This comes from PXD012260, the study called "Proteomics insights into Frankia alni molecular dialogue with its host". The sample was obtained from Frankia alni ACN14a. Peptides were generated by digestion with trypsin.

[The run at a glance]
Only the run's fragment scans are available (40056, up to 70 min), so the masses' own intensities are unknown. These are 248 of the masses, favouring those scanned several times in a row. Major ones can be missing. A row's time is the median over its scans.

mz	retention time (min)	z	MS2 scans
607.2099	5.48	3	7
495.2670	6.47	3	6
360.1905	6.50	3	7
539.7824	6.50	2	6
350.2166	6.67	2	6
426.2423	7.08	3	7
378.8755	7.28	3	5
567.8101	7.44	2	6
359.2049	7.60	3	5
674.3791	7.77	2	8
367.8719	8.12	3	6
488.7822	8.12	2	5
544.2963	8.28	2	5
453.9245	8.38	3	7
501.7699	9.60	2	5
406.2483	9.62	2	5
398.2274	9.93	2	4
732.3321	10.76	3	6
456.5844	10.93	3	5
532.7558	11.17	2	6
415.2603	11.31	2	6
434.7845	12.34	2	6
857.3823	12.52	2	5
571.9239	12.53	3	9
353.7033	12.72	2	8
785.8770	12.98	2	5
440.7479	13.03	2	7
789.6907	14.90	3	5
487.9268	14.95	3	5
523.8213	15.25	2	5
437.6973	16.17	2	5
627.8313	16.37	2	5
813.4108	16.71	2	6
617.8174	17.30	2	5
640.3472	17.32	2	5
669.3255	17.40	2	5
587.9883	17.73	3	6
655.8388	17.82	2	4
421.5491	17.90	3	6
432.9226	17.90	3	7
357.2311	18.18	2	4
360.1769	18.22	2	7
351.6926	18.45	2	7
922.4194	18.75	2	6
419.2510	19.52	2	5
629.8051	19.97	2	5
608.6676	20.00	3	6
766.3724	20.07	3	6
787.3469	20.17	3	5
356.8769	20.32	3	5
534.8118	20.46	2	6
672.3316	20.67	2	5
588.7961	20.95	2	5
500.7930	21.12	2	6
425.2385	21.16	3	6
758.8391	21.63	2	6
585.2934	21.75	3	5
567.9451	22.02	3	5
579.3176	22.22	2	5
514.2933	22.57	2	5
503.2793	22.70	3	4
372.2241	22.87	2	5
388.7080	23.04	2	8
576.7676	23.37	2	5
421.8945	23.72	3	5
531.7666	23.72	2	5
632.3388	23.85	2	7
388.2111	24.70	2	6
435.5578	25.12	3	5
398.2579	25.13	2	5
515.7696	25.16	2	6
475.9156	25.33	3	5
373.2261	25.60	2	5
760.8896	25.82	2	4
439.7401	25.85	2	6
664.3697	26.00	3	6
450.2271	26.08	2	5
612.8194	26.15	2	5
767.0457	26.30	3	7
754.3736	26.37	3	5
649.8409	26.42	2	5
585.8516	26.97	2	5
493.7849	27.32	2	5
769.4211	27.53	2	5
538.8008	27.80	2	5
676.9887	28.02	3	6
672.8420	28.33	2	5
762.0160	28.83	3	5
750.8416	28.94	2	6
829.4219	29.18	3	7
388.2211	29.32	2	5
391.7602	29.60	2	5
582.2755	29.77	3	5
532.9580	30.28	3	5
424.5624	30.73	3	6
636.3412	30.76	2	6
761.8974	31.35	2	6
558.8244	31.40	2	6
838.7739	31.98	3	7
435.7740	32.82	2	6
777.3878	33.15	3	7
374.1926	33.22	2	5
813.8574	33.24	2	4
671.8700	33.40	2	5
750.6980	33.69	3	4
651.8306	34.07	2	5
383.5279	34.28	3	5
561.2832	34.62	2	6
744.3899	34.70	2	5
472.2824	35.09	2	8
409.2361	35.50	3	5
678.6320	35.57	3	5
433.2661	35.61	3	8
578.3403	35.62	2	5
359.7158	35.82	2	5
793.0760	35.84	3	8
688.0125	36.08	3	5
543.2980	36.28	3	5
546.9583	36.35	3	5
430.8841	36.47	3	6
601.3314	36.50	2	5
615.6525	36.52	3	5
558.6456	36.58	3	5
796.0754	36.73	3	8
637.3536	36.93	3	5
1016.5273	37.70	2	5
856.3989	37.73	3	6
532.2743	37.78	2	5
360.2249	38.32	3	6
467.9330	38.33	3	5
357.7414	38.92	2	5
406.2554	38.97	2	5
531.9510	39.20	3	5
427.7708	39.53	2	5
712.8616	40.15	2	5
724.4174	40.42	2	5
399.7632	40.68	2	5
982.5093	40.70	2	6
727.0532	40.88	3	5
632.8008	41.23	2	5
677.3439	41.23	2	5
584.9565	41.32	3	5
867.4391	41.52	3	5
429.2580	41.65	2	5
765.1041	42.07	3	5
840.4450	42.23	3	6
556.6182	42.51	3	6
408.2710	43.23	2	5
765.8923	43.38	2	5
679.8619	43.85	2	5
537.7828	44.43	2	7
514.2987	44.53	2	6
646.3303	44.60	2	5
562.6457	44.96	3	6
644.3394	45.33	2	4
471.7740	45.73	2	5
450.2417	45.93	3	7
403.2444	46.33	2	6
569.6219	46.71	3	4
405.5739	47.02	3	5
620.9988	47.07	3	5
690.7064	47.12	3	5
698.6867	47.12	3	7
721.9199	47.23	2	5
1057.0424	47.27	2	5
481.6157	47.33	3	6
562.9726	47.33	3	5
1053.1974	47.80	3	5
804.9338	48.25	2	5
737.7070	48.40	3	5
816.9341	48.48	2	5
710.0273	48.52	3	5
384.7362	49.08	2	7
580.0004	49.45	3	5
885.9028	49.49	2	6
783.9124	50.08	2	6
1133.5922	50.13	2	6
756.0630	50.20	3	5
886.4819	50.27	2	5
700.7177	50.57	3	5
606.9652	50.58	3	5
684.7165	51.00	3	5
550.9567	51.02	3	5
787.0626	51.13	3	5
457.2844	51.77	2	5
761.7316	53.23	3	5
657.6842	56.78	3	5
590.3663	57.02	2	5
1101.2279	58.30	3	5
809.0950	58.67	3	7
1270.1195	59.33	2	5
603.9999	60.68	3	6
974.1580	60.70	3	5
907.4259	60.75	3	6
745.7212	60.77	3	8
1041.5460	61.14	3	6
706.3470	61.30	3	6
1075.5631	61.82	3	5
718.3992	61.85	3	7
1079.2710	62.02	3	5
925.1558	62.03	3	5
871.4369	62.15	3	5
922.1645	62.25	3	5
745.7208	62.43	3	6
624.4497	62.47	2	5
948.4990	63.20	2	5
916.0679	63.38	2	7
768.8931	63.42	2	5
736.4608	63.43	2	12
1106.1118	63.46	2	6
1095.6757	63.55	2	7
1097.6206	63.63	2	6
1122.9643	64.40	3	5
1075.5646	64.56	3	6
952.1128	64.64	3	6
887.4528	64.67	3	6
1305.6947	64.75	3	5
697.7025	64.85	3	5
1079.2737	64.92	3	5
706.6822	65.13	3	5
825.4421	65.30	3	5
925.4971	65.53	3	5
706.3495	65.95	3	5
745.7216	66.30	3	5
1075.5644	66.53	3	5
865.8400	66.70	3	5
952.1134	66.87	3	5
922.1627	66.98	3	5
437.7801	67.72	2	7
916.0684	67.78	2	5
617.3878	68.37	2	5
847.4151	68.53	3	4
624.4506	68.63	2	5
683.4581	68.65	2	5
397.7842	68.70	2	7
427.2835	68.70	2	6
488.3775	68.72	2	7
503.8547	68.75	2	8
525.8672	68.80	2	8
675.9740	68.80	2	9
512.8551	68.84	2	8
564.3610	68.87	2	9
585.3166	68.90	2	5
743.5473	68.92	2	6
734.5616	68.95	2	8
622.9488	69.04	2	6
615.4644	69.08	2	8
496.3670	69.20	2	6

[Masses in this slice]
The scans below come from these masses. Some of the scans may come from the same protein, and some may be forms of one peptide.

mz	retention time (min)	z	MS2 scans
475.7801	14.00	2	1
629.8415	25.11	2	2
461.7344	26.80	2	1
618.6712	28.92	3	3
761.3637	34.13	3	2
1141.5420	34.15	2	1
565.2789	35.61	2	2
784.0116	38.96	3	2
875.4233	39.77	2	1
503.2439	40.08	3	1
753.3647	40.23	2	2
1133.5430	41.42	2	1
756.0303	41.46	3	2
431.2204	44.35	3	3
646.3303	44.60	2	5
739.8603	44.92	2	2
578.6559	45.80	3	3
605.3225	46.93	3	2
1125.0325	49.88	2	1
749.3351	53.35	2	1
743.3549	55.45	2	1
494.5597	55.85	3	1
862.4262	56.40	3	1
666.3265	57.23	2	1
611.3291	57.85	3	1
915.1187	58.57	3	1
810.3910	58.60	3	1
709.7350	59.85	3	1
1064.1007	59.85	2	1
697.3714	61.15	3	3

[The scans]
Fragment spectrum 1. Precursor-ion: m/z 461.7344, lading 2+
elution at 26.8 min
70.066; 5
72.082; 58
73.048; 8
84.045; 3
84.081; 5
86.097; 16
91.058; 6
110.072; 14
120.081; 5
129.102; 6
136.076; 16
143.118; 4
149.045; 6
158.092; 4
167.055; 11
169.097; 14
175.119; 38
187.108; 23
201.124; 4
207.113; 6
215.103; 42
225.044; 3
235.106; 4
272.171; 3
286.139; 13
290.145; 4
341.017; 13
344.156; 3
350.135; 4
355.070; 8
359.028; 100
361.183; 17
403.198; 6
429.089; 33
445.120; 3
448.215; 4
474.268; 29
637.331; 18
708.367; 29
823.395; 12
Peak annotations:
72.082 imm. V
86.097 imm. L/I
136.076 imm. Y
158.092 y1-NH3
175.119 y1
187.108 a2
207.113 AY-CO internal
215.103 b2
235.106 AY internal
286.139 b3
290.145 y2
344.156 y3-NH3
350.135 DAY internal
361.183 y3
403.198 y7-H2O++
474.268 y4
637.331 y5
708.367 y6
823.395 y7
Best hit: VDAYLADR (very strong, 99%)
Protein: Aminopeptidase N (FRAAL1858, Q0RPM3)

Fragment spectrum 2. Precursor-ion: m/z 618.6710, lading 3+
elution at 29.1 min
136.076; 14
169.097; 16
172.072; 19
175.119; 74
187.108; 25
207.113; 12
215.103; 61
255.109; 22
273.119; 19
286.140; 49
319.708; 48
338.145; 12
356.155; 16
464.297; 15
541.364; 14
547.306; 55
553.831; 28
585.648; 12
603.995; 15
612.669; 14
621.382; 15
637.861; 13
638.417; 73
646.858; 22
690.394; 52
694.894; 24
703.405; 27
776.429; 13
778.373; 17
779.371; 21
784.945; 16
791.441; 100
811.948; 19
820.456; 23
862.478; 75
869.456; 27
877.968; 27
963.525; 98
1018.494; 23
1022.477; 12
Against scan 1, this peptide measures about 931.54 Da heavier. The peaks in common include scan 1's b2, b3 and y1.
Peak annotations:
136.076 imm. Y
175.119 y1
187.108 a2
215.103 b2
286.140 b3
319.708 y5++
464.297 PPLR internal
547.306 y14+++
553.831 y9++
585.648 y15+++
612.669 p-H2O+++
621.382 y5-NH3
637.861 y11-H2O++
646.858 y11++
694.894 y12-NH3++
703.405 y12++
776.429 y13-NH3++
811.948 y14-NH3++
820.456 y14++
869.456 y15-NH3++
877.968 y15++
1018.494 b9
Best hit: VDAYLADRNPTPPLRR (very strong, 99%)
Protein: Aminopeptidase N (FRAAL1858, Q0RPM3)

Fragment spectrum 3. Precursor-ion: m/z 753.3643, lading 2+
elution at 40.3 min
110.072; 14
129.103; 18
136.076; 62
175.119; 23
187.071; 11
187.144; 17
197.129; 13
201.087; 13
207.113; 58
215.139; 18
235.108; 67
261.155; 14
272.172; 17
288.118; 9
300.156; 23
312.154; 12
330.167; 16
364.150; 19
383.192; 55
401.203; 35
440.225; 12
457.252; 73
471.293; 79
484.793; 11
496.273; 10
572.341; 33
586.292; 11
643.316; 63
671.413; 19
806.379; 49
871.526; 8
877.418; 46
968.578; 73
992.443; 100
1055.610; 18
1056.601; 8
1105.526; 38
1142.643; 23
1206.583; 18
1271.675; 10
Peak annotations:
136.076 imm. Y
175.119 y1
187.071 b2
187.144 LT-CO internal
197.129 LT-H2O internal
215.139 LT internal
300.156 b3
312.154 DLT-H2O internal
330.167 DLT internal
383.192 b4-H2O
401.203 b4
440.225 y4-NH3
457.252 y4
496.273 b5-H2O
586.292 y5
643.316 y6
806.379 y7
877.418 y8
992.443 y9
1105.526 y10
1206.583 y11
Best hit: ADLTIDAYGEPANR (very strong, 99%)
Protein: Aminopeptidase N (FRAAL1858, Q0RPM3)
Another precursor seems to contribute: YAESSPSIVTPLNK/2 at m/z 753.40, with b2 235.108, y2 261.155, b3 364.150, y4 471.293, y5 572.341, y6 671.413, y8 871.526, y9 968.578, y10 1055.610, y11 1142.643

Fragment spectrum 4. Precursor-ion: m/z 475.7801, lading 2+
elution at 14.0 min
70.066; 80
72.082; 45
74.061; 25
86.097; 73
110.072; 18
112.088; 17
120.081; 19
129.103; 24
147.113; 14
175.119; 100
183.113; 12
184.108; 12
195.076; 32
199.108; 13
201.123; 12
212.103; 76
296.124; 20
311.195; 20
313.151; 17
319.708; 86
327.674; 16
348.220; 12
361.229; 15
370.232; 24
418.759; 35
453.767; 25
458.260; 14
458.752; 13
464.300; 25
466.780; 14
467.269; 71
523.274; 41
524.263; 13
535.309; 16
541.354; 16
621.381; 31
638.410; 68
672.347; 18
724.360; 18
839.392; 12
Peak annotations:
70.066 imm. P
74.061 imm. T
86.097 imm. L/I
112.088 imm. R-NH3
175.119 y1
184.108 a2
195.076 b2-NH3
199.108 PT internal
212.103 b2
296.124 b3-NH3
311.195 y5-NH3++
313.151 b3
319.708 y5++
361.229 y6-H2O++
370.232 y6++
418.759 y7++
464.300 PPLR internal
467.269 p-NH3++
541.354 y4
621.381 y5-NH3
638.410 y5
Best hit: NPTPPLRR (very strong, 98%)
Protein: Aminopeptidase N (FRAAL1858, Q0RPM3)

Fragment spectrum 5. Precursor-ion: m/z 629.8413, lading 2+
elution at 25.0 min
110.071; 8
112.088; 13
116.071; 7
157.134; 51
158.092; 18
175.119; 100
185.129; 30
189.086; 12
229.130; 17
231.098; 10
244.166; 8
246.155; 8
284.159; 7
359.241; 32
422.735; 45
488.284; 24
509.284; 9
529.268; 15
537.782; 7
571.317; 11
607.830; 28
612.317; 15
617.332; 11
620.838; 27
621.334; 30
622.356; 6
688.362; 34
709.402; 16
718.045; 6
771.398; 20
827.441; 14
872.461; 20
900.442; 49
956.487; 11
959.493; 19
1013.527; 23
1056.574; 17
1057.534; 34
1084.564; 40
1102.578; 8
Peak annotations:
112.088 imm. R-NH3
157.134 a2
158.092 y1-NH3
175.119 y1
185.129 b2
229.130 y2-NH3
231.098 TE internal
246.155 y2
359.241 y3
422.735 y7++
488.284 y4
529.268 y9-NH3++
537.782 y9++
571.317 b5
617.332 y5
620.838 p-H2O++
621.334 p-NH3++
688.362 y6
771.398 b7
827.441 y7-NH3
900.442 b8
956.487 y8-NH3
1013.527 b9
1056.574 a10
1057.534 y9-NH3
1084.564 b10
Best hit: ALTERAEELAR (very strong, 99%)
Protein: Aminopeptidase N (FRAAL1858, Q0RPM3)
Another precursor seems to contribute: STLSYSIAGHPK/2 at m/z 630.83, with b2 189.086, y2 244.166, y5 509.284, y7 709.402, y8 872.461, y9 959.493

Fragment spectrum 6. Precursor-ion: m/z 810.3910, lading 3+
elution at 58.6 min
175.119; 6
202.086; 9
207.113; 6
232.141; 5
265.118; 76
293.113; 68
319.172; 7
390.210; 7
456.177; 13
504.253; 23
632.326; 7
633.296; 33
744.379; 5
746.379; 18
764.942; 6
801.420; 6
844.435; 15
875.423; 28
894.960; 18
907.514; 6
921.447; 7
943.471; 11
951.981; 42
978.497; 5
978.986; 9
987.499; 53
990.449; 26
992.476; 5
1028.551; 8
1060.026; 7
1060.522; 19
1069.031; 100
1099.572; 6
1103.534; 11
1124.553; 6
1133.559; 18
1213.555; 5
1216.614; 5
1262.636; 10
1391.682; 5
Peak annotations:
175.119 y1
232.141 y2
265.118 a2
293.113 b2
319.172 y3
390.210 y4
456.177 b3
504.253 y5
633.296 y6
744.379 y13++
746.379 y7
844.435 y15++
875.423 y8
894.960 y16++
943.471 y17-NH3++
951.981 y17++
978.497 y18-H2O++
978.986 y18-NH3++
987.499 y18++
990.449 y9
1060.026 y19-H2O++
1060.522 y19-NH3++
1069.031 y19++
1103.534 y10
1124.553 y20-H2O++
1133.559 y20++
1213.555 b10
1216.614 y11
Best hit: YEYANTSLRDLLDELENASGR (very strong, 99%)
Protein: Aminopeptidase N (FRAAL1858, Q0RPM3)

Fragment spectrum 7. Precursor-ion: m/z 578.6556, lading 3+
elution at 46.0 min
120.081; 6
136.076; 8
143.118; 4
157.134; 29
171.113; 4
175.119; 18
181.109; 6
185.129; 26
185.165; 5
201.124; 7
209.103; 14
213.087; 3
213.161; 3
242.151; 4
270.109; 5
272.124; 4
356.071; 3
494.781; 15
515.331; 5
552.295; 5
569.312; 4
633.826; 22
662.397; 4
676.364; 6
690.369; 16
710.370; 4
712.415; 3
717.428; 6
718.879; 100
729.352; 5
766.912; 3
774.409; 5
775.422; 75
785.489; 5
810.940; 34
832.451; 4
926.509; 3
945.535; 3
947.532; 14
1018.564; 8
Peak annotations:
136.076 imm. Y
143.118 IG-CO internal
157.134 a2
171.113 IG internal
175.119 y1
185.129 b2
185.165 LV-CO internal
213.161 LV internal
242.151 AIG internal
494.781 y9++
515.331 y5
552.295 y10++
633.826 y11++
690.369 y12++
710.370 y13-NH3++
717.428 y7
718.879 y13++
766.912 y14-NH3++
775.422 y14++
810.940 y15++
832.451 y8
Best hit: LAIGLYDRDTTGALVR (very strong, 99%)
Protein: Aminopeptidase N (FRAAL1858, Q0RPM3)

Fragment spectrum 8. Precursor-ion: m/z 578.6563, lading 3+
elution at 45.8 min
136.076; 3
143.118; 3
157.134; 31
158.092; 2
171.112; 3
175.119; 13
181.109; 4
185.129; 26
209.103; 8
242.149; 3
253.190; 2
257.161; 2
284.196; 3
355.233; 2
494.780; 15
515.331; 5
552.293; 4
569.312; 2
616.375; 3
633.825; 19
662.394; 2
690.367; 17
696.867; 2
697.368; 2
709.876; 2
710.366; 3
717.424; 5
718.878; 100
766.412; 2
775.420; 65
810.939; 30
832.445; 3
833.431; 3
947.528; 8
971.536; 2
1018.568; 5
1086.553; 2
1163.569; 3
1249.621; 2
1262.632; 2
Same precursor as scan 7 and at about the same time. Recurring here: that scan's y8, y9++, y10++, y11++, y12++, y13++, y14++ and y15++.
Peak annotations:
136.076 imm. Y
143.118 IG-CO internal
157.134 a2
158.092 y1-NH3
171.112 IG internal
175.119 y1
185.129 b2
242.149 AIG internal
257.161 y2-NH3
284.196 IGL internal
355.233 b4
494.780 y9++
515.331 y5
552.293 y10++
616.375 y6
633.825 y11++
690.367 y12++
709.876 y13-H2O++
710.366 y13-NH3++
717.424 y7
718.878 y13++
766.412 y14-H2O++
775.420 y14++
810.939 y15++
832.445 y8
1086.553 y10-NH3
1249.621 y11-NH3
Best hit: LAIGLYDRDTTGALVR (very strong, 99%)
Protein: Aminopeptidase N (FRAAL1858, Q0RPM3)

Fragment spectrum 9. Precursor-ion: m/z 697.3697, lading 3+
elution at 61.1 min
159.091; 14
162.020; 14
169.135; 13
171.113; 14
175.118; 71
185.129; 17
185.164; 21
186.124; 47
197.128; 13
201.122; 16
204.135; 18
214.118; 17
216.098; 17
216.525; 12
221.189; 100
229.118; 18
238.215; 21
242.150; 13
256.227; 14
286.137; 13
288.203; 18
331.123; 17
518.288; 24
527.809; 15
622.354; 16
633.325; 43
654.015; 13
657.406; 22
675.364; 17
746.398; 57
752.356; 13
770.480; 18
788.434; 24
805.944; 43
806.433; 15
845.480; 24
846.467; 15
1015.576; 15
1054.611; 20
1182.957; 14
Peak annotations:
175.118 y1
185.129 b2
288.203 y2
518.288 y4
633.325 y5
746.398 y6
806.433 y15-H2O++
845.480 y7
1015.576 y9
Best hit: ALFEGTDVIEGLVLDTELR (strong, 90%)
Protein: Aminopeptidase N (FRAAL1858, Q0RPM3)

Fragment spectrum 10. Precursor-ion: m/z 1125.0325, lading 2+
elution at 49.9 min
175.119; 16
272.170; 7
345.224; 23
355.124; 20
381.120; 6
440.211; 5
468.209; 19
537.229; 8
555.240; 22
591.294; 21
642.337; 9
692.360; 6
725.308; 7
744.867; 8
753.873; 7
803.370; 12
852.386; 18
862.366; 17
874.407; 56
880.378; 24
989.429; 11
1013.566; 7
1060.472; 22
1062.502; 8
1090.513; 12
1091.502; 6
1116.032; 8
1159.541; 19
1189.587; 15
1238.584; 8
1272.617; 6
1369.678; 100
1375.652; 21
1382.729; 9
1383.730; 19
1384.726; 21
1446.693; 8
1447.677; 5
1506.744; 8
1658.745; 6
Peak annotations:
175.119 y1
345.224 y3
355.124 b3
440.211 a4
468.209 b4
537.229 b5-H2O
555.240 b5
591.294 y5
725.308 b7-H2O
744.867 y14-H2O++
753.873 y14++
803.370 y7
852.386 a8
862.366 b8-H2O
874.407 y8
880.378 b8
989.429 y9
1060.472 y10
1090.513 b10
1116.032 p-H2O++
1159.541 y11
1189.587 b11
1272.617 y12
1369.678 y13
1375.652 b13
1446.693 b14
1506.744 y14
1658.745 b16
Best hit: [-17.0265]-QDQLSSTHPIVADAPDMDAVR (very strong, 99%)
Protein: Aminopeptidase N (FRAAL1858, Q0RPM3)

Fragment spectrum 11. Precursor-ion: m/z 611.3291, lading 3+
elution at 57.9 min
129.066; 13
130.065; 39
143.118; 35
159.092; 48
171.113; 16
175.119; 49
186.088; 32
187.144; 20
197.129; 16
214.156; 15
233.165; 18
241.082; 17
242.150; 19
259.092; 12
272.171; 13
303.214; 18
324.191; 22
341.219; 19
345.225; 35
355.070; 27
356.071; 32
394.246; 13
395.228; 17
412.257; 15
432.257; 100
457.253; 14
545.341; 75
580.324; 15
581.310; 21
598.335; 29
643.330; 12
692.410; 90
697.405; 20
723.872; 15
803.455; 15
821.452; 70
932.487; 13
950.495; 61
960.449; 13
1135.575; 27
Peak annotations:
143.118 VA-CO internal
159.092 imm. W
171.113 VA internal
175.119 y1
186.088 GQ internal
214.156 a2
241.082 EE-H2O internal
242.150 b2
259.092 EE internal
324.191 b3-NH3
341.219 b3
345.225 y3
394.246 b4-H2O
395.228 b4-NH3
412.257 b4
432.257 y4
545.341 y5
580.324 b5-H2O
581.310 b5-NH3
598.335 b5
692.410 y6
697.405 b6
821.452 y7
932.487 y8-H2O
950.495 y8
1135.575 y10
Best hit: QLVAWVGQEEFLSGLR (very strong, 99%)
Protein: Aminopeptidase N (FRAAL1858, Q0RPM3)

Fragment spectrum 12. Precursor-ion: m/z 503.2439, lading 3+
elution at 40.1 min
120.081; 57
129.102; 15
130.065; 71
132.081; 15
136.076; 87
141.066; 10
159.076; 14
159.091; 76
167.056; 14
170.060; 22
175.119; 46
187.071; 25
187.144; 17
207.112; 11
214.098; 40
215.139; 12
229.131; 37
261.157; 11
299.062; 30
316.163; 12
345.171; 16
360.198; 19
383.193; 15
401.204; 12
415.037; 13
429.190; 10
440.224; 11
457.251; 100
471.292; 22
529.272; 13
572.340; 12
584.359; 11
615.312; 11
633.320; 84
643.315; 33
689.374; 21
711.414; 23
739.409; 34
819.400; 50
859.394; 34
Peak annotations:
136.076 imm. Y
159.076 a2
175.119 y1
187.071 b2
229.131 y4++
360.198 y3
383.193 b4-H2O
401.204 b4
440.224 y4-NH3
457.251 y4
643.315 y6
Best hit: ADLTIDAYGEPANR at M+2 (moderate, 80%); something else (very weak, 20%)
Protein: Aminopeptidase N (FRAAL1858, Q0RPM3), if the peptide is right

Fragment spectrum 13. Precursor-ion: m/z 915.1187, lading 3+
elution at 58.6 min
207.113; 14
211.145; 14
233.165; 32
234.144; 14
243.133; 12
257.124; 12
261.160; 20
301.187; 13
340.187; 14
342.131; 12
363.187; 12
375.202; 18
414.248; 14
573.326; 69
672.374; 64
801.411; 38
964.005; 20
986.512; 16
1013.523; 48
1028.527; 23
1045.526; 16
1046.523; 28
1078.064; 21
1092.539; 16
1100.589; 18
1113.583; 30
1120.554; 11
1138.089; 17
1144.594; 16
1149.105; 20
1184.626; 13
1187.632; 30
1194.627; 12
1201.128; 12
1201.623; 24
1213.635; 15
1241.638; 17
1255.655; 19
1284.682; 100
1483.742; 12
Peak annotations:
207.113 a2
340.187 IEP internal
672.374 y6
801.411 y7
1100.589 y10
1138.089 y21-H2O++
1187.632 y11
1284.682 y12
Best hit: SFDTASTITQM[+15.9949]LFPSSVIEPETVAR (weak, 60%); something else (weak, 40%)
Protein: Aminopeptidase N (FRAAL1858, Q0RPM3), if the peptide is right

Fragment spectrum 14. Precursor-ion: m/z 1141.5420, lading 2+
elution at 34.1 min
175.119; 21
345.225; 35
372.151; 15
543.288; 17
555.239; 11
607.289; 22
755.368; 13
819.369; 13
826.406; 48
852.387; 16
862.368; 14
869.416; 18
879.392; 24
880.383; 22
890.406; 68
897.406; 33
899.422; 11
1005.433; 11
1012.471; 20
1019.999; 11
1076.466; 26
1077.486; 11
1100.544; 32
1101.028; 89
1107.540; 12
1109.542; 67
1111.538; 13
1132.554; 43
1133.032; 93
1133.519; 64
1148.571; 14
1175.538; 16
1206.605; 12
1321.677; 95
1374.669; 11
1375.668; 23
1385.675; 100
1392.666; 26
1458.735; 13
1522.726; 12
Peak annotations:
175.119 y1
345.225 y3
372.151 b3
543.288 y5-CH4SO
555.239 b5-NH3
607.289 y5
755.368 y7-CH4SO
819.369 y7
826.406 y8-CH4SO
869.416 a8
879.392 b8-H2O
880.383 b8-NH3
890.406 y8
897.406 b8
899.422 y17++
1005.433 y9
1012.471 y10-CH4SO
1019.999 y19++
1076.466 y10
1107.540 b10
1109.542 p-CH4SO++
1111.538 y11-CH4SO
1133.032 p-NH3++
1175.538 y11
1206.605 b11
1321.677 y13-CH4SO
1374.669 b13-H2O
1375.668 b13-NH3
1385.675 y13
1392.666 b13
1458.735 y14-CH4SO
1522.726 y14
Best hit: QDQLSSTHPIVADAPDM[+15.9949]DAVR (very strong, 99%)
Protein: Aminopeptidase N (FRAAL1858, Q0RPM3)

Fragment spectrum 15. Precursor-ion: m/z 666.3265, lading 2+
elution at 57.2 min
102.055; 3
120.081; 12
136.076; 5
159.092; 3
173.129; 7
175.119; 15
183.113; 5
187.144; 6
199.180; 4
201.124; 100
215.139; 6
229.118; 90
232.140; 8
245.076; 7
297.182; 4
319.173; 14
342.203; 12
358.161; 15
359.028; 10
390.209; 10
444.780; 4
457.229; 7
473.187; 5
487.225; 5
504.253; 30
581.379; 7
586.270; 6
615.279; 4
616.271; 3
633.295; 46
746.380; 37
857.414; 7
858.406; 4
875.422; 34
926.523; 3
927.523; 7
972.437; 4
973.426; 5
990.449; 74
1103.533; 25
Against scan 6, this peptide measures about 1097.51 Da lighter. Shared peaks include scan 6's y3, y4, y5, y6, y7, y8, y9 and y10.
Peak annotations:
102.055 imm. E
175.119 y1
201.124 a2
229.118 b2
232.140 y2
245.076 DE internal
319.173 y3
342.203 b3
358.161 LDE internal
390.209 y4
457.229 b4
487.225 y5-NH3
504.253 y5
586.270 b5
615.279 y6-H2O
616.271 y6-NH3
633.295 y6
746.380 y7
857.414 y8-H2O
875.422 y8
972.437 y9-H2O
973.426 y9-NH3
990.449 y9
1103.533 y10
Best hit: DLLDELENASGR (very strong, 99%)
Protein: Aminopeptidase N (FRAAL1858, Q0RPM3)

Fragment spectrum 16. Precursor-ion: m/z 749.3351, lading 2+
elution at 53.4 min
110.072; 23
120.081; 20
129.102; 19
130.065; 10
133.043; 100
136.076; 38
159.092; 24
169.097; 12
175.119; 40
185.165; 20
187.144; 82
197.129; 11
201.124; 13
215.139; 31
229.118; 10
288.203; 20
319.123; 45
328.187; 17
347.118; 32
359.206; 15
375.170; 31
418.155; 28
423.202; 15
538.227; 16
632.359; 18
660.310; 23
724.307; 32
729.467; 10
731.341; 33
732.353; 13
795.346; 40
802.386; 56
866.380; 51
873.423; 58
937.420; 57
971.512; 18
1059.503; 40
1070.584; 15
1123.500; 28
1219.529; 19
Peak annotations:
133.043 imm. C(cam)
159.092 imm. W
175.119 y1
187.144 a2
197.129 b2-H2O
215.139 b2
359.206 y3-CH4SO
375.170 b3
418.155 C[+57.0215]WA internal
423.202 y3
538.227 y4
660.310 y5-CH4SO
724.307 y5
795.346 y6
802.386 y7-CH4SO
866.380 y7
873.423 y8-CH4SO
937.420 y8
1059.503 y9-CH4SO
1123.500 y9
1219.529 y10-CH4SO
Best hit: TLC[+57.0215]WAAAWDM[+15.9949]TR (very strong, 99%)
Protein: Aminopeptidase N (FRAAL1858, Q0RPM3)

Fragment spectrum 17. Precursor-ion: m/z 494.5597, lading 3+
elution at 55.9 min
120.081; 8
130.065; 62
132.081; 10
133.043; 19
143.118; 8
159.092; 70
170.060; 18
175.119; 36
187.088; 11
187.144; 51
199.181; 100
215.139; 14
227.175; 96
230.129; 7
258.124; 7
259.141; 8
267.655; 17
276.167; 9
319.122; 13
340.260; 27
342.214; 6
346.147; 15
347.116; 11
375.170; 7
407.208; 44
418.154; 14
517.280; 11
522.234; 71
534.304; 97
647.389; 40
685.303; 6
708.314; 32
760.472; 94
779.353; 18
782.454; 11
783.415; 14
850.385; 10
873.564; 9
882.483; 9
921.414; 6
Compared with scan 16, the neutral mass is about 16.00 Da lighter. Recurring here: scan 16's b2, b3 and y1. Moved by the same mass: scan 16's y3 to 407.208, y4 to 522.234, y5 to 708.314, y6 to 779.353, y7 to 850.385.
Peak annotations:
133.043 imm. C(cam)
159.092 imm. W
175.119 y1
187.144 a2
215.139 b2
259.141 y2-NH3
276.167 y2
346.147 y5-NH3++
375.170 b3
407.208 y3
418.154 C[+57.0215]WA internal
522.234 y4
708.314 y5
779.353 y6
850.385 y7
Best hit: TLC[+57.0215]WAAAWDMTR (very strong, 99%)
Protein: Aminopeptidase N (FRAAL1858, Q0RPM3)

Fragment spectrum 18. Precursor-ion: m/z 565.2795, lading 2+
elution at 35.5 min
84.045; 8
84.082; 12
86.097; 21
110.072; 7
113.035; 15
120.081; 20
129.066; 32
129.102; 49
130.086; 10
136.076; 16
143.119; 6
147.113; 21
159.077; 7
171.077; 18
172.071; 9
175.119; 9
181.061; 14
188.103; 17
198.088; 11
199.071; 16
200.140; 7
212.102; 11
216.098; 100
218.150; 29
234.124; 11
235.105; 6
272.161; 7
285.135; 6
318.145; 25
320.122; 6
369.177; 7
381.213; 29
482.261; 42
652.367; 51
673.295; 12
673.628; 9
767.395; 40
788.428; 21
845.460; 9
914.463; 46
Peak annotations:
84.082 imm. K-NH3
86.097 imm. L/I
120.081 imm. F
129.102 y1-H2O
130.086 y1-NH3
136.076 imm. Y
147.113 y1
188.103 a2
198.088 b2-H2O
199.071 b2-NH3
200.140 y2-H2O
216.098 b2
218.150 y2
272.161 GIT internal
320.122 FDG internal
381.213 y3
482.261 y4
652.367 y6
767.395 y7
914.463 y8
Best hit: TNFDGITYAK (very strong, 99%)
Protein: Aminopeptidase N (FRAAL1858, Q0RPM3)

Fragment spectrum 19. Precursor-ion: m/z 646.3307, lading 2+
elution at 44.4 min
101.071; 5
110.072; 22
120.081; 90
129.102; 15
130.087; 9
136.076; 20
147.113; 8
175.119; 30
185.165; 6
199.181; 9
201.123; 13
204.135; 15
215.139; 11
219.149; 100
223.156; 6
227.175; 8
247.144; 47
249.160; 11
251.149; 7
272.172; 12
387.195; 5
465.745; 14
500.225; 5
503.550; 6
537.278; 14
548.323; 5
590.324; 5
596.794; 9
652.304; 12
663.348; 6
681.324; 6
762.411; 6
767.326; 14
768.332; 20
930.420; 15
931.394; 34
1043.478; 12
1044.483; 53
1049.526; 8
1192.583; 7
Peak annotations:
120.081 imm. F
129.102 y1-H2O
130.087 y1-NH3
136.076 imm. Y
147.113 y1
204.135 y2
219.149 a2
247.144 b2
465.745 y7++
596.794 y9++
1192.583 y9
Best hit: VFDYRYPFGK (strong, 90%)
Protein: Aminopeptidase N (FRAAL1858, Q0RPM3)
Another precursor seems to contribute: ELSAEVDYIPR/2 at m/z 646.33, with y1 175.119, y2 272.172, y4 548.323, y5 663.348, y6 762.411, y9 1049.526

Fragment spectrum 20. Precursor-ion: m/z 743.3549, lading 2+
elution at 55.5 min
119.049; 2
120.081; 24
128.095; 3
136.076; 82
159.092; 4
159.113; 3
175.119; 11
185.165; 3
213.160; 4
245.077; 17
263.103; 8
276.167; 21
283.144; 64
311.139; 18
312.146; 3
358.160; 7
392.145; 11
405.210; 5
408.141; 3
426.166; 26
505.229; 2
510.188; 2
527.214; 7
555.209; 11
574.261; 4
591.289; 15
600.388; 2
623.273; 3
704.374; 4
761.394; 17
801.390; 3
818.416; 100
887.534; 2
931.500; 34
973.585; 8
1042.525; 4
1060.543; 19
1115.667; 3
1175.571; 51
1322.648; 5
Peak annotations:
120.081 imm. F
136.076 imm. Y
159.092 imm. W
175.119 y1
245.077 DE internal
263.103 FD internal
276.167 y2
283.144 a2
311.139 b2
358.160 DEI internal
392.145 FDE internal
405.210 y3
426.166 b3
505.229 FDEI internal
527.214 a4
555.209 b4
574.261 y4-NH3
591.289 y4
704.374 y5
761.394 y6
801.390 y7-NH3
818.416 y7
931.500 y8
1042.525 y9-H2O
1060.543 y9
1175.571 y10
1322.648 y11
Best hit: YFDEIGGIWETR (very strong, 99%)
Protein: Aminopeptidase N (FRAAL1858, Q0RPM3)

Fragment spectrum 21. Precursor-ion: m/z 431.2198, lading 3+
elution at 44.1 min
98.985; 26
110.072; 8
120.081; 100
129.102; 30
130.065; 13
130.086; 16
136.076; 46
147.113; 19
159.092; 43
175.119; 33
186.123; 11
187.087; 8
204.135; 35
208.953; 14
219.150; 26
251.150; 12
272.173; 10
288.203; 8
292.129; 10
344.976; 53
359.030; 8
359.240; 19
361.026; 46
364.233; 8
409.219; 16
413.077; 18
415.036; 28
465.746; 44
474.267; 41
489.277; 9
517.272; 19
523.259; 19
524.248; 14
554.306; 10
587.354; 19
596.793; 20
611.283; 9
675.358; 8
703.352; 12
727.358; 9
Same neutral mass as scan 19, at another charge and at about the same time. The peaks in common include that scan's y1, y2, y7++ and y9++.
Peak annotations:
120.081 imm. F
129.102 y1-H2O
130.086 y1-NH3
136.076 imm. Y
147.113 y1
186.123 y2-H2O
204.135 y2
219.150 a2
465.746 y7++
523.259 y8++
596.793 y9++
Best hit: VFDYRYPFGK (very strong, 99%)
Protein: Aminopeptidase N (FRAAL1858, Q0RPM3)

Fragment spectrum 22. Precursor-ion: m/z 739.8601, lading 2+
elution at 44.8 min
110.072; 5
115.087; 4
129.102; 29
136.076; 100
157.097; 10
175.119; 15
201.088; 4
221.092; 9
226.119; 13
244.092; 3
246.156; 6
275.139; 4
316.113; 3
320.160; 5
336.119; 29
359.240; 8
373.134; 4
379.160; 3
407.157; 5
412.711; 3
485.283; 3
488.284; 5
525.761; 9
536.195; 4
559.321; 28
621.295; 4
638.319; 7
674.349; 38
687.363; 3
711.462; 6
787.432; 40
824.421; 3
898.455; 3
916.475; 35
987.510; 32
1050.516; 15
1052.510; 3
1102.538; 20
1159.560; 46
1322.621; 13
Peak annotations:
129.102 a2
136.076 imm. Y
157.097 b2
175.119 y1
201.088 AE internal
221.092 YG internal
244.092 GDA internal
246.156 y2
316.113 DAE internal
320.160 b3
336.119 YGD internal
359.240 y3
373.134 GDAE internal
407.157 YGDA internal
488.284 y4
559.321 y5
674.349 y6
787.432 y7
898.455 y8-H2O
916.475 y8
987.510 y9
1102.538 y10
1159.560 y11
1322.621 y12
Best hit: GVYGDAEIDAELAR (very strong, 99%)
Protein: Aminopeptidase N (FRAAL1858, Q0RPM3)

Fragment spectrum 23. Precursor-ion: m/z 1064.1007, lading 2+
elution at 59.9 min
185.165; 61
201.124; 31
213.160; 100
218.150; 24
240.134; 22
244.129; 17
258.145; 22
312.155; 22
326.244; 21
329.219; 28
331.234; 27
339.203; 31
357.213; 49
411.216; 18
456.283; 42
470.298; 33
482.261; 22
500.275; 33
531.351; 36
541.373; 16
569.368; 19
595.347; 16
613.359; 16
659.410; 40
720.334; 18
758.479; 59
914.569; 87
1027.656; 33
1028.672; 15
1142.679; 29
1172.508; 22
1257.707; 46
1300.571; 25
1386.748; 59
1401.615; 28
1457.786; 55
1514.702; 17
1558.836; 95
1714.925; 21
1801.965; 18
Peak annotations:
185.165 a2
201.124 y2-NH3
213.160 b2
218.150 y2
240.134 LSG-H2O internal
244.129 SGV internal
258.145 LSG internal
326.244 b3
331.234 y3
357.213 VLSG internal
470.298 b5
531.351 y5
541.373 a6
569.368 b6
659.410 y6
758.479 y7
914.569 y9
1027.656 y10
1142.679 y11
1257.707 y12
1386.748 y13
1457.786 y14
1558.836 y15
1714.925 y17
1801.965 y18
Best hit: LVLSGVTAEDDIGVVQSLLAK (very strong, 99%)
Protein: Aminopeptidase N (FRAAL1858, Q0RPM3)
Another precursor seems to contribute: DLTVAIITGAGGTFC[+57.0215]SGMDLK/2 at m/z 1064.03, with b5 500.275, b6 613.359, y11 1172.508, y13 1300.571, y14 1401.615, y15 1514.702

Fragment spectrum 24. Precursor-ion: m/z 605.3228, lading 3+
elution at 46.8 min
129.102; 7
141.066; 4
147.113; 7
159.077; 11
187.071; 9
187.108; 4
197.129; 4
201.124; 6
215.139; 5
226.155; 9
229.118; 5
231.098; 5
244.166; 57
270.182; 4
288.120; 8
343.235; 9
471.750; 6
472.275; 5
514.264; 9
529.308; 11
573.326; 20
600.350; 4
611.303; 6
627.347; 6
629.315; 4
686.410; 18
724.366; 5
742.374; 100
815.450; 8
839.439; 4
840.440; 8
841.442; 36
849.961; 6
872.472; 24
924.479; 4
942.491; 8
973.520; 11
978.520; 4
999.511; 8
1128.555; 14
Peak annotations:
129.102 y1-H2O
141.066 TG-H2O internal
147.113 y1
159.077 TG internal
187.071 GE internal
197.129 VP internal
201.124 VT internal
215.139 LT internal
226.155 y2-H2O
229.118 VE internal
231.098 TE internal
244.166 y2
288.120 TGE internal
343.235 y3
471.750 b8++
472.275 y4
514.264 b4
573.326 y5
627.347 b5
686.410 y6
724.366 b6-H2O
742.374 b6
815.450 y7
841.442 b7
872.472 y8
924.479 b8-H2O
942.491 b8
973.520 y9
999.511 b9
1128.555 b10
Best hit: ERVELDVTGELTEVPK (very strong, 99%)
Protein: Aminopeptidase N (FRAAL1858, Q0RPM3)

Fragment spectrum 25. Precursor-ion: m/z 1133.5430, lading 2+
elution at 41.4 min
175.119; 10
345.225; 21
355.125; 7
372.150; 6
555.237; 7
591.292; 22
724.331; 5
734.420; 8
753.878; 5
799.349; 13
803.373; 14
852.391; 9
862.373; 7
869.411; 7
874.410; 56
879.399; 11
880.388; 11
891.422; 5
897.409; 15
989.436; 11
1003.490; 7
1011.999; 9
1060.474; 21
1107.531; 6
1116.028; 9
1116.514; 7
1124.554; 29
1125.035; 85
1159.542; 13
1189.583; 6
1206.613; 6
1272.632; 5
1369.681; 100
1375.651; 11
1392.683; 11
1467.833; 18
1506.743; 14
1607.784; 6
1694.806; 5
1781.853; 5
Compared with scan 14, this peptide measures about 16.00 Da lighter. Shared peaks include that scan's b3, b8, b11, b13, y1 and y3. Moved by the same mass: that scan's y5 to 591.292, y7 to 803.373, y8 to 874.410, y9 to 989.436, y10 to 1060.474.
Peak annotations:
175.119 y1
345.225 y3
355.125 b3-NH3
372.150 b3
555.237 b5-NH3
591.292 y5
753.878 y14++
803.373 y7
869.411 a8
874.410 y8
879.399 b8-H2O
880.388 b8-NH3
891.422 y17++
897.409 b8
989.436 y9
1003.490 y19-NH3++
1011.999 y19++
1060.474 y10
1125.035 p-NH3++
1159.542 y11
1189.583 b11-NH3
1206.613 b11
1272.632 y12
1369.681 y13
1375.651 b13-NH3
1392.683 b13
1506.743 y14
1607.784 y15
1694.806 y16
1781.853 y17
Best hit: QDQLSSTHPIVADAPDMDAVR (very strong, 99%)
Protein: Aminopeptidase N (FRAAL1858, Q0RPM3)

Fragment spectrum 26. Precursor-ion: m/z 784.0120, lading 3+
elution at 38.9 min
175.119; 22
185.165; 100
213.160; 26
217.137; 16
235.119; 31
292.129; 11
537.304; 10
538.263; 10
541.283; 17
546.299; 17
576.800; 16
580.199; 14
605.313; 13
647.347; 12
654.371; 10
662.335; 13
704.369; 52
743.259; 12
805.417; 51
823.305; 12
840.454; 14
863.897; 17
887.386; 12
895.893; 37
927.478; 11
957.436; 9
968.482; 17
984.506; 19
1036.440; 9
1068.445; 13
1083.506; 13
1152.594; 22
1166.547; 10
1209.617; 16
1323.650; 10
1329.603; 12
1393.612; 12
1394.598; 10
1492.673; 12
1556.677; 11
Peak annotations: nothing assigned
Best hit: not identified

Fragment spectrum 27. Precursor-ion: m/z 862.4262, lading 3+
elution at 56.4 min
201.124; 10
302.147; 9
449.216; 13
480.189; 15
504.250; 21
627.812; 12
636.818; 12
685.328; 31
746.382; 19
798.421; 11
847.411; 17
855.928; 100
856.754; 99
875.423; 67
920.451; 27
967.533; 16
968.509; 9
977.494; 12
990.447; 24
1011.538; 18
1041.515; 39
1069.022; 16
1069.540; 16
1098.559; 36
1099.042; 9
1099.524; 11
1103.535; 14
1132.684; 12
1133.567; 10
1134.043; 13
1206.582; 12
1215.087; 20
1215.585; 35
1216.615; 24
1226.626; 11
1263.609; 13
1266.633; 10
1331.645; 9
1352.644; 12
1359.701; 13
Relative to scan 6, this peptide measures about 156.11 Da heavier. The peaks in common include scan 6's y5, y7, y8, y9, y10, y11, y19++ and y20++. Moved by the same mass: that scan's b2 to 449.216 (b3 here).
Peak annotations:
201.124 SL internal
302.147 y3-NH3
449.216 b3
504.250 y5
627.812 b10++
685.328 b11++
746.382 y7
798.421 b13++
847.411 b14-NH3++
855.928 b14++
856.754 p-NH3+++
875.423 y8
920.451 b15++
990.447 y9
1041.515 b17++
1069.022 y19++
1103.535 y10
1133.567 y20++
1134.043 b19++
1206.582 y21-NH3++
1215.087 y21++
1215.585 y21++ isotope
1216.615 y11
1331.645 y12
1352.644 b11-NH3
Best hit: RYEYANTSLRDLLDELENASGR (very strong, 99%)
Protein: Aminopeptidase N (FRAAL1858, Q0RPM3)

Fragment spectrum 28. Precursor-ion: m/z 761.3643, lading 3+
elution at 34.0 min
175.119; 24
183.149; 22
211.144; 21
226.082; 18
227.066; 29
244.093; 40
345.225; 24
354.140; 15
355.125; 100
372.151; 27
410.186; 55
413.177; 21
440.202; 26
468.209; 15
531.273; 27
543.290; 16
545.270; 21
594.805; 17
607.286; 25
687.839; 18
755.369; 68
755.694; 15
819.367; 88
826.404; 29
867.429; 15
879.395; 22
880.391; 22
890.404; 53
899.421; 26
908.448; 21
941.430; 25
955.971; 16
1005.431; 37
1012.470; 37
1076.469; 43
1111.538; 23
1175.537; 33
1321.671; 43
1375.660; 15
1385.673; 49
Same neutral mass as scan 14, at another charge and at about the same time. Shared peaks include that scan's y5, y7, y8, y9, y10, y11, y13 and y17++.
Peak annotations:
175.119 y1
183.149 PI-CO internal
211.144 PI internal
226.082 b2-H2O
227.066 b2-NH3
244.093 b2
345.225 y3
354.140 b3-H2O
355.125 b3-NH3
372.151 b3
410.186 y7++
413.177 SSTH internal
440.202 b8-H2O++
468.209 b4-NH3
543.290 y5-CH4SO
545.270 b10-H2O++
594.805 b11-H2O++
607.286 y5
687.839 b13-H2O++
755.369 y7-CH4SO
755.694 p-NH3+++
819.367 y7
826.404 y8-CH4SO
867.429 y17-CH4SO++
879.395 b8-H2O
880.391 b8-H2O isotope
890.404 y8
899.421 y17++
941.430 y9-CH4SO
955.971 y18++
1005.431 y9
1012.470 y10-CH4SO
1076.469 y10
1111.538 y11-CH4SO
1175.537 y11
1321.671 y13-CH4SO
1375.660 b13-NH3
1385.673 y13
Best hit: QDQLSSTHPIVADAPDM[+15.9949]DAVR (very strong, 99%)
Protein: Aminopeptidase N (FRAAL1858, Q0RPM3)

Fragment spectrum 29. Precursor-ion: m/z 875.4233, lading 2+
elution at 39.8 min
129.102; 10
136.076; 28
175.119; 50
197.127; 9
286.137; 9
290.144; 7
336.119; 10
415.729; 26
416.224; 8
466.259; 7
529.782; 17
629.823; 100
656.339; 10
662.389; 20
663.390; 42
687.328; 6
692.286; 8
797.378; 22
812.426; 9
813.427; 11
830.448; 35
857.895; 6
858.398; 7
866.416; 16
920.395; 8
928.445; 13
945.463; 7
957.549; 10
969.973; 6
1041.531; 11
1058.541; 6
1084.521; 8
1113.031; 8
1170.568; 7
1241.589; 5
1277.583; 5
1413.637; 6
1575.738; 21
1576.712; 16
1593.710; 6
Against scan 22, the neutral mass is about 271.13 Da heavier. The peaks in common include scan 22's y1. Shifted by that mass: scan 22's y5 to 830.448 (y7 here), y6 to 945.463 (y8 here), y7 to 1058.541 (y9 here).
Peak annotations:
129.102 a2
136.076 imm. Y
175.119 y1
290.144 y2
336.119 YGD internal
529.782 y9++
629.823 y11++
687.328 y12++
692.286 b7
797.378 y14++
812.426 y7-H2O
813.427 y7-NH3
830.448 y7
866.416 p-H2O++
920.395 b9
928.445 y8-NH3
945.463 y8
1041.531 y9-NH3
1058.541 y9
1170.568 y10-NH3
1241.589 y11-NH3
1413.637 y13-NH3
1575.738 b15
1576.712 y14-NH3
Best hit: GVYGDAEIDAELARDR (very strong, 99%)
Protein: Aminopeptidase N (FRAAL1858, Q0RPM3)

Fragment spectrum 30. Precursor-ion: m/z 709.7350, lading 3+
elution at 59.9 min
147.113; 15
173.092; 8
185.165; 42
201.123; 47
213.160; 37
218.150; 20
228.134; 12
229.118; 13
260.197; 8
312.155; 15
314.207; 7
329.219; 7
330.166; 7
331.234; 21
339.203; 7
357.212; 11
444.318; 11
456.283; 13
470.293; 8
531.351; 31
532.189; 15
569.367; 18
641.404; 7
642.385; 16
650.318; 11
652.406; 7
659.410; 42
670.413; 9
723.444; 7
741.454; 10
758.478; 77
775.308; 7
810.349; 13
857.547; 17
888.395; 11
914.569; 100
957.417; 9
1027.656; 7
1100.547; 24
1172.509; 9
Same neutral mass as scan 23, at another charge and at about the same time. Recurring here: scan 23's b6, y2, y3, y5, y6, y7, y9 and y10.
Peak annotations:
147.113 y1
173.092 TA internal
185.165 a2
201.123 y2-NH3
213.160 b2
218.150 y2
228.134 VQ internal
314.207 y3-NH3
331.234 y3
357.212 VLSG internal
444.318 y4
470.293 b5
531.351 y5
569.367 b6
641.404 y6-H2O
642.385 y6-NH3
652.406 b7-H2O
659.410 y6
670.413 b7
723.444 b8-H2O
741.454 b8
758.478 y7
857.547 y8
914.569 y9
1027.656 y10
1100.547 b11
Best hit: LVLSGVTAEDDIGVVQSLLAK (very strong, 99%)
Protein: Aminopeptidase N (FRAAL1858, Q0RPM3)
Another precursor seems to contribute: DLTVAIITGAGGTFC[+57.0215]SGMDLK/3 at m/z 709.69, with b2 229.118, y2 260.197, b3 330.166, y6 650.318, y7 810.349, y8 957.417, y11 1172.509

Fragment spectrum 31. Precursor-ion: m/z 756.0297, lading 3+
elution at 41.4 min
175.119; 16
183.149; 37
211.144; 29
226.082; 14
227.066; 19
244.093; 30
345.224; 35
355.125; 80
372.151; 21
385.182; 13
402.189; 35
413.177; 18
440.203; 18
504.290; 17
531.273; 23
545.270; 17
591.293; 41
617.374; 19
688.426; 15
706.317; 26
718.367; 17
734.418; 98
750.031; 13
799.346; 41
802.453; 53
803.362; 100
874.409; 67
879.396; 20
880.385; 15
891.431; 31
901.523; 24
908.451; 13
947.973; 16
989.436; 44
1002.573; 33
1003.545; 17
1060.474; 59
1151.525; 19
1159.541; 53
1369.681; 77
Same neutral mass as scan 25, in a different charge state and at about the same time. The peaks in common include scan 25's y3, y5, y8, y9, y10, y11, y13 and y17++.
Peak annotations:
175.119 y1
226.082 b2-H2O
227.066 b2-NH3
244.093 b2
345.224 y3
355.125 b3-NH3
372.151 b3
402.189 y7++
413.177 SSTH internal
440.203 b8-H2O++
545.270 b10-H2O++
591.293 y5
706.317 y6
750.031 p-H2O+++
874.409 y8
879.396 b8-H2O
880.385 b8-NH3
891.431 y17++
947.973 y18++
989.436 y9
1060.474 y10
1159.541 y11
1369.681 y13
Best hit: QDQLSSTHPIVADAPDMDAVR (very strong, 99%)
Protein: Aminopeptidase N (FRAAL1858, Q0RPM3)
Another precursor seems to contribute: LPEGTADDPPSALTVNALSNRK/3 at m/z 756.06, with b2 211.144, y4 504.290, y5 617.374, b8 799.346, y7 802.453, y8 901.523, y9 1002.573, b12 1151.525

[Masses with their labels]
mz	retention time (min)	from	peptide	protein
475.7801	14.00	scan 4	NPTPPLRR	Aminopeptidase N (Q0RPM3)
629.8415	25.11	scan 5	ALTERAEELAR	Aminopeptidase N (Q0RPM3)
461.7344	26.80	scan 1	VDAYLADR	Aminopeptidase N (Q0RPM3)
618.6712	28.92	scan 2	VDAYLADRNPTPPLRR	Aminopeptidase N (Q0RPM3)
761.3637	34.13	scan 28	QDQLSSTHPIVADAPDM[+15.9949]DAVR	Aminopeptidase N (Q0RPM3)
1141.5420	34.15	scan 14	QDQLSSTHPIVADAPDM[+15.9949]DAVR	Aminopeptidase N (Q0RPM3)
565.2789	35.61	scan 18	TNFDGITYAK	Aminopeptidase N (Q0RPM3)
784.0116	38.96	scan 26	unlabelled	-
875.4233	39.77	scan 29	GVYGDAEIDAELARDR	Aminopeptidase N (Q0RPM3)
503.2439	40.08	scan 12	ADLTIDAYGEPANR at M+2 (uncertain)	Aminopeptidase N (Q0RPM3), if the peptide is right
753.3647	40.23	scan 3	ADLTIDAYGEPANR	Aminopeptidase N (Q0RPM3)
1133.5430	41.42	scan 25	QDQLSSTHPIVADAPDMDAVR	Aminopeptidase N (Q0RPM3)
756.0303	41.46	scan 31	QDQLSSTHPIVADAPDMDAVR	Aminopeptidase N (Q0RPM3)
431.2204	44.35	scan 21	VFDYRYPFGK	Aminopeptidase N (Q0RPM3)
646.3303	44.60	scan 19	VFDYRYPFGK	Aminopeptidase N (Q0RPM3)
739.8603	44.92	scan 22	GVYGDAEIDAELAR	Aminopeptidase N (Q0RPM3)
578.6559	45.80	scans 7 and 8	LAIGLYDRDTTGALVR	Aminopeptidase N (Q0RPM3)
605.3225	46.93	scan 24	ERVELDVTGELTEVPK	Aminopeptidase N (Q0RPM3)
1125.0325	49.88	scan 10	[-17.0265]-QDQLSSTHPIVADAPDMDAVR	Aminopeptidase N (Q0RPM3)
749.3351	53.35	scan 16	TLC[+57.0215]WAAAWDM[+15.9949]TR	Aminopeptidase N (Q0RPM3)
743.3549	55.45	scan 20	YFDEIGGIWETR	Aminopeptidase N (Q0RPM3)
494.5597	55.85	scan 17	TLC[+57.0215]WAAAWDMTR	Aminopeptidase N (Q0RPM3)
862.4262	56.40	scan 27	RYEYANTSLRDLLDELENASGR	Aminopeptidase N (Q0RPM3)
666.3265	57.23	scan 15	DLLDELENASGR	Aminopeptidase N (Q0RPM3)
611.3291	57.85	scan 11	QLVAWVGQEEFLSGLR	Aminopeptidase N (Q0RPM3)
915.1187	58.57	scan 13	SFDTASTITQM[+15.9949]LFPSSVIEPETVAR (uncertain)	Aminopeptidase N (Q0RPM3), if the peptide is right
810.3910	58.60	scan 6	YEYANTSLRDLLDELENASGR	Aminopeptidase N (Q0RPM3)
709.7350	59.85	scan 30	LVLSGVTAEDDIGVVQSLLAK	Aminopeptidase N (Q0RPM3)
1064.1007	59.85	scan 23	LVLSGVTAEDDIGVVQSLLAK	Aminopeptidase N (Q0RPM3)
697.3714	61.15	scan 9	ALFEGTDVIEGLVLDTELR	Aminopeptidase N (Q0RPM3)

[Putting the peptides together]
- Scans 1, 2, 3, 4, 5, 6, 7, 8, 9, 10, 11, 14, 15, 16, 17, 18, 19, 20, 21, 22, 23, 24, 25, 27, 28, 29, 30 and 31: 20 peptides of Aminopeptidase N (FRAAL1858, Q0RPM3). These scans cover residues 240-249, 353-383, 390-405, 410-431, 486-501, 503-518, 564-575, 587-621, 627-637, 667-685, 696-711, 773-784 and 810-825 of its 849 residues. Scans 12 and 13 may belong here too.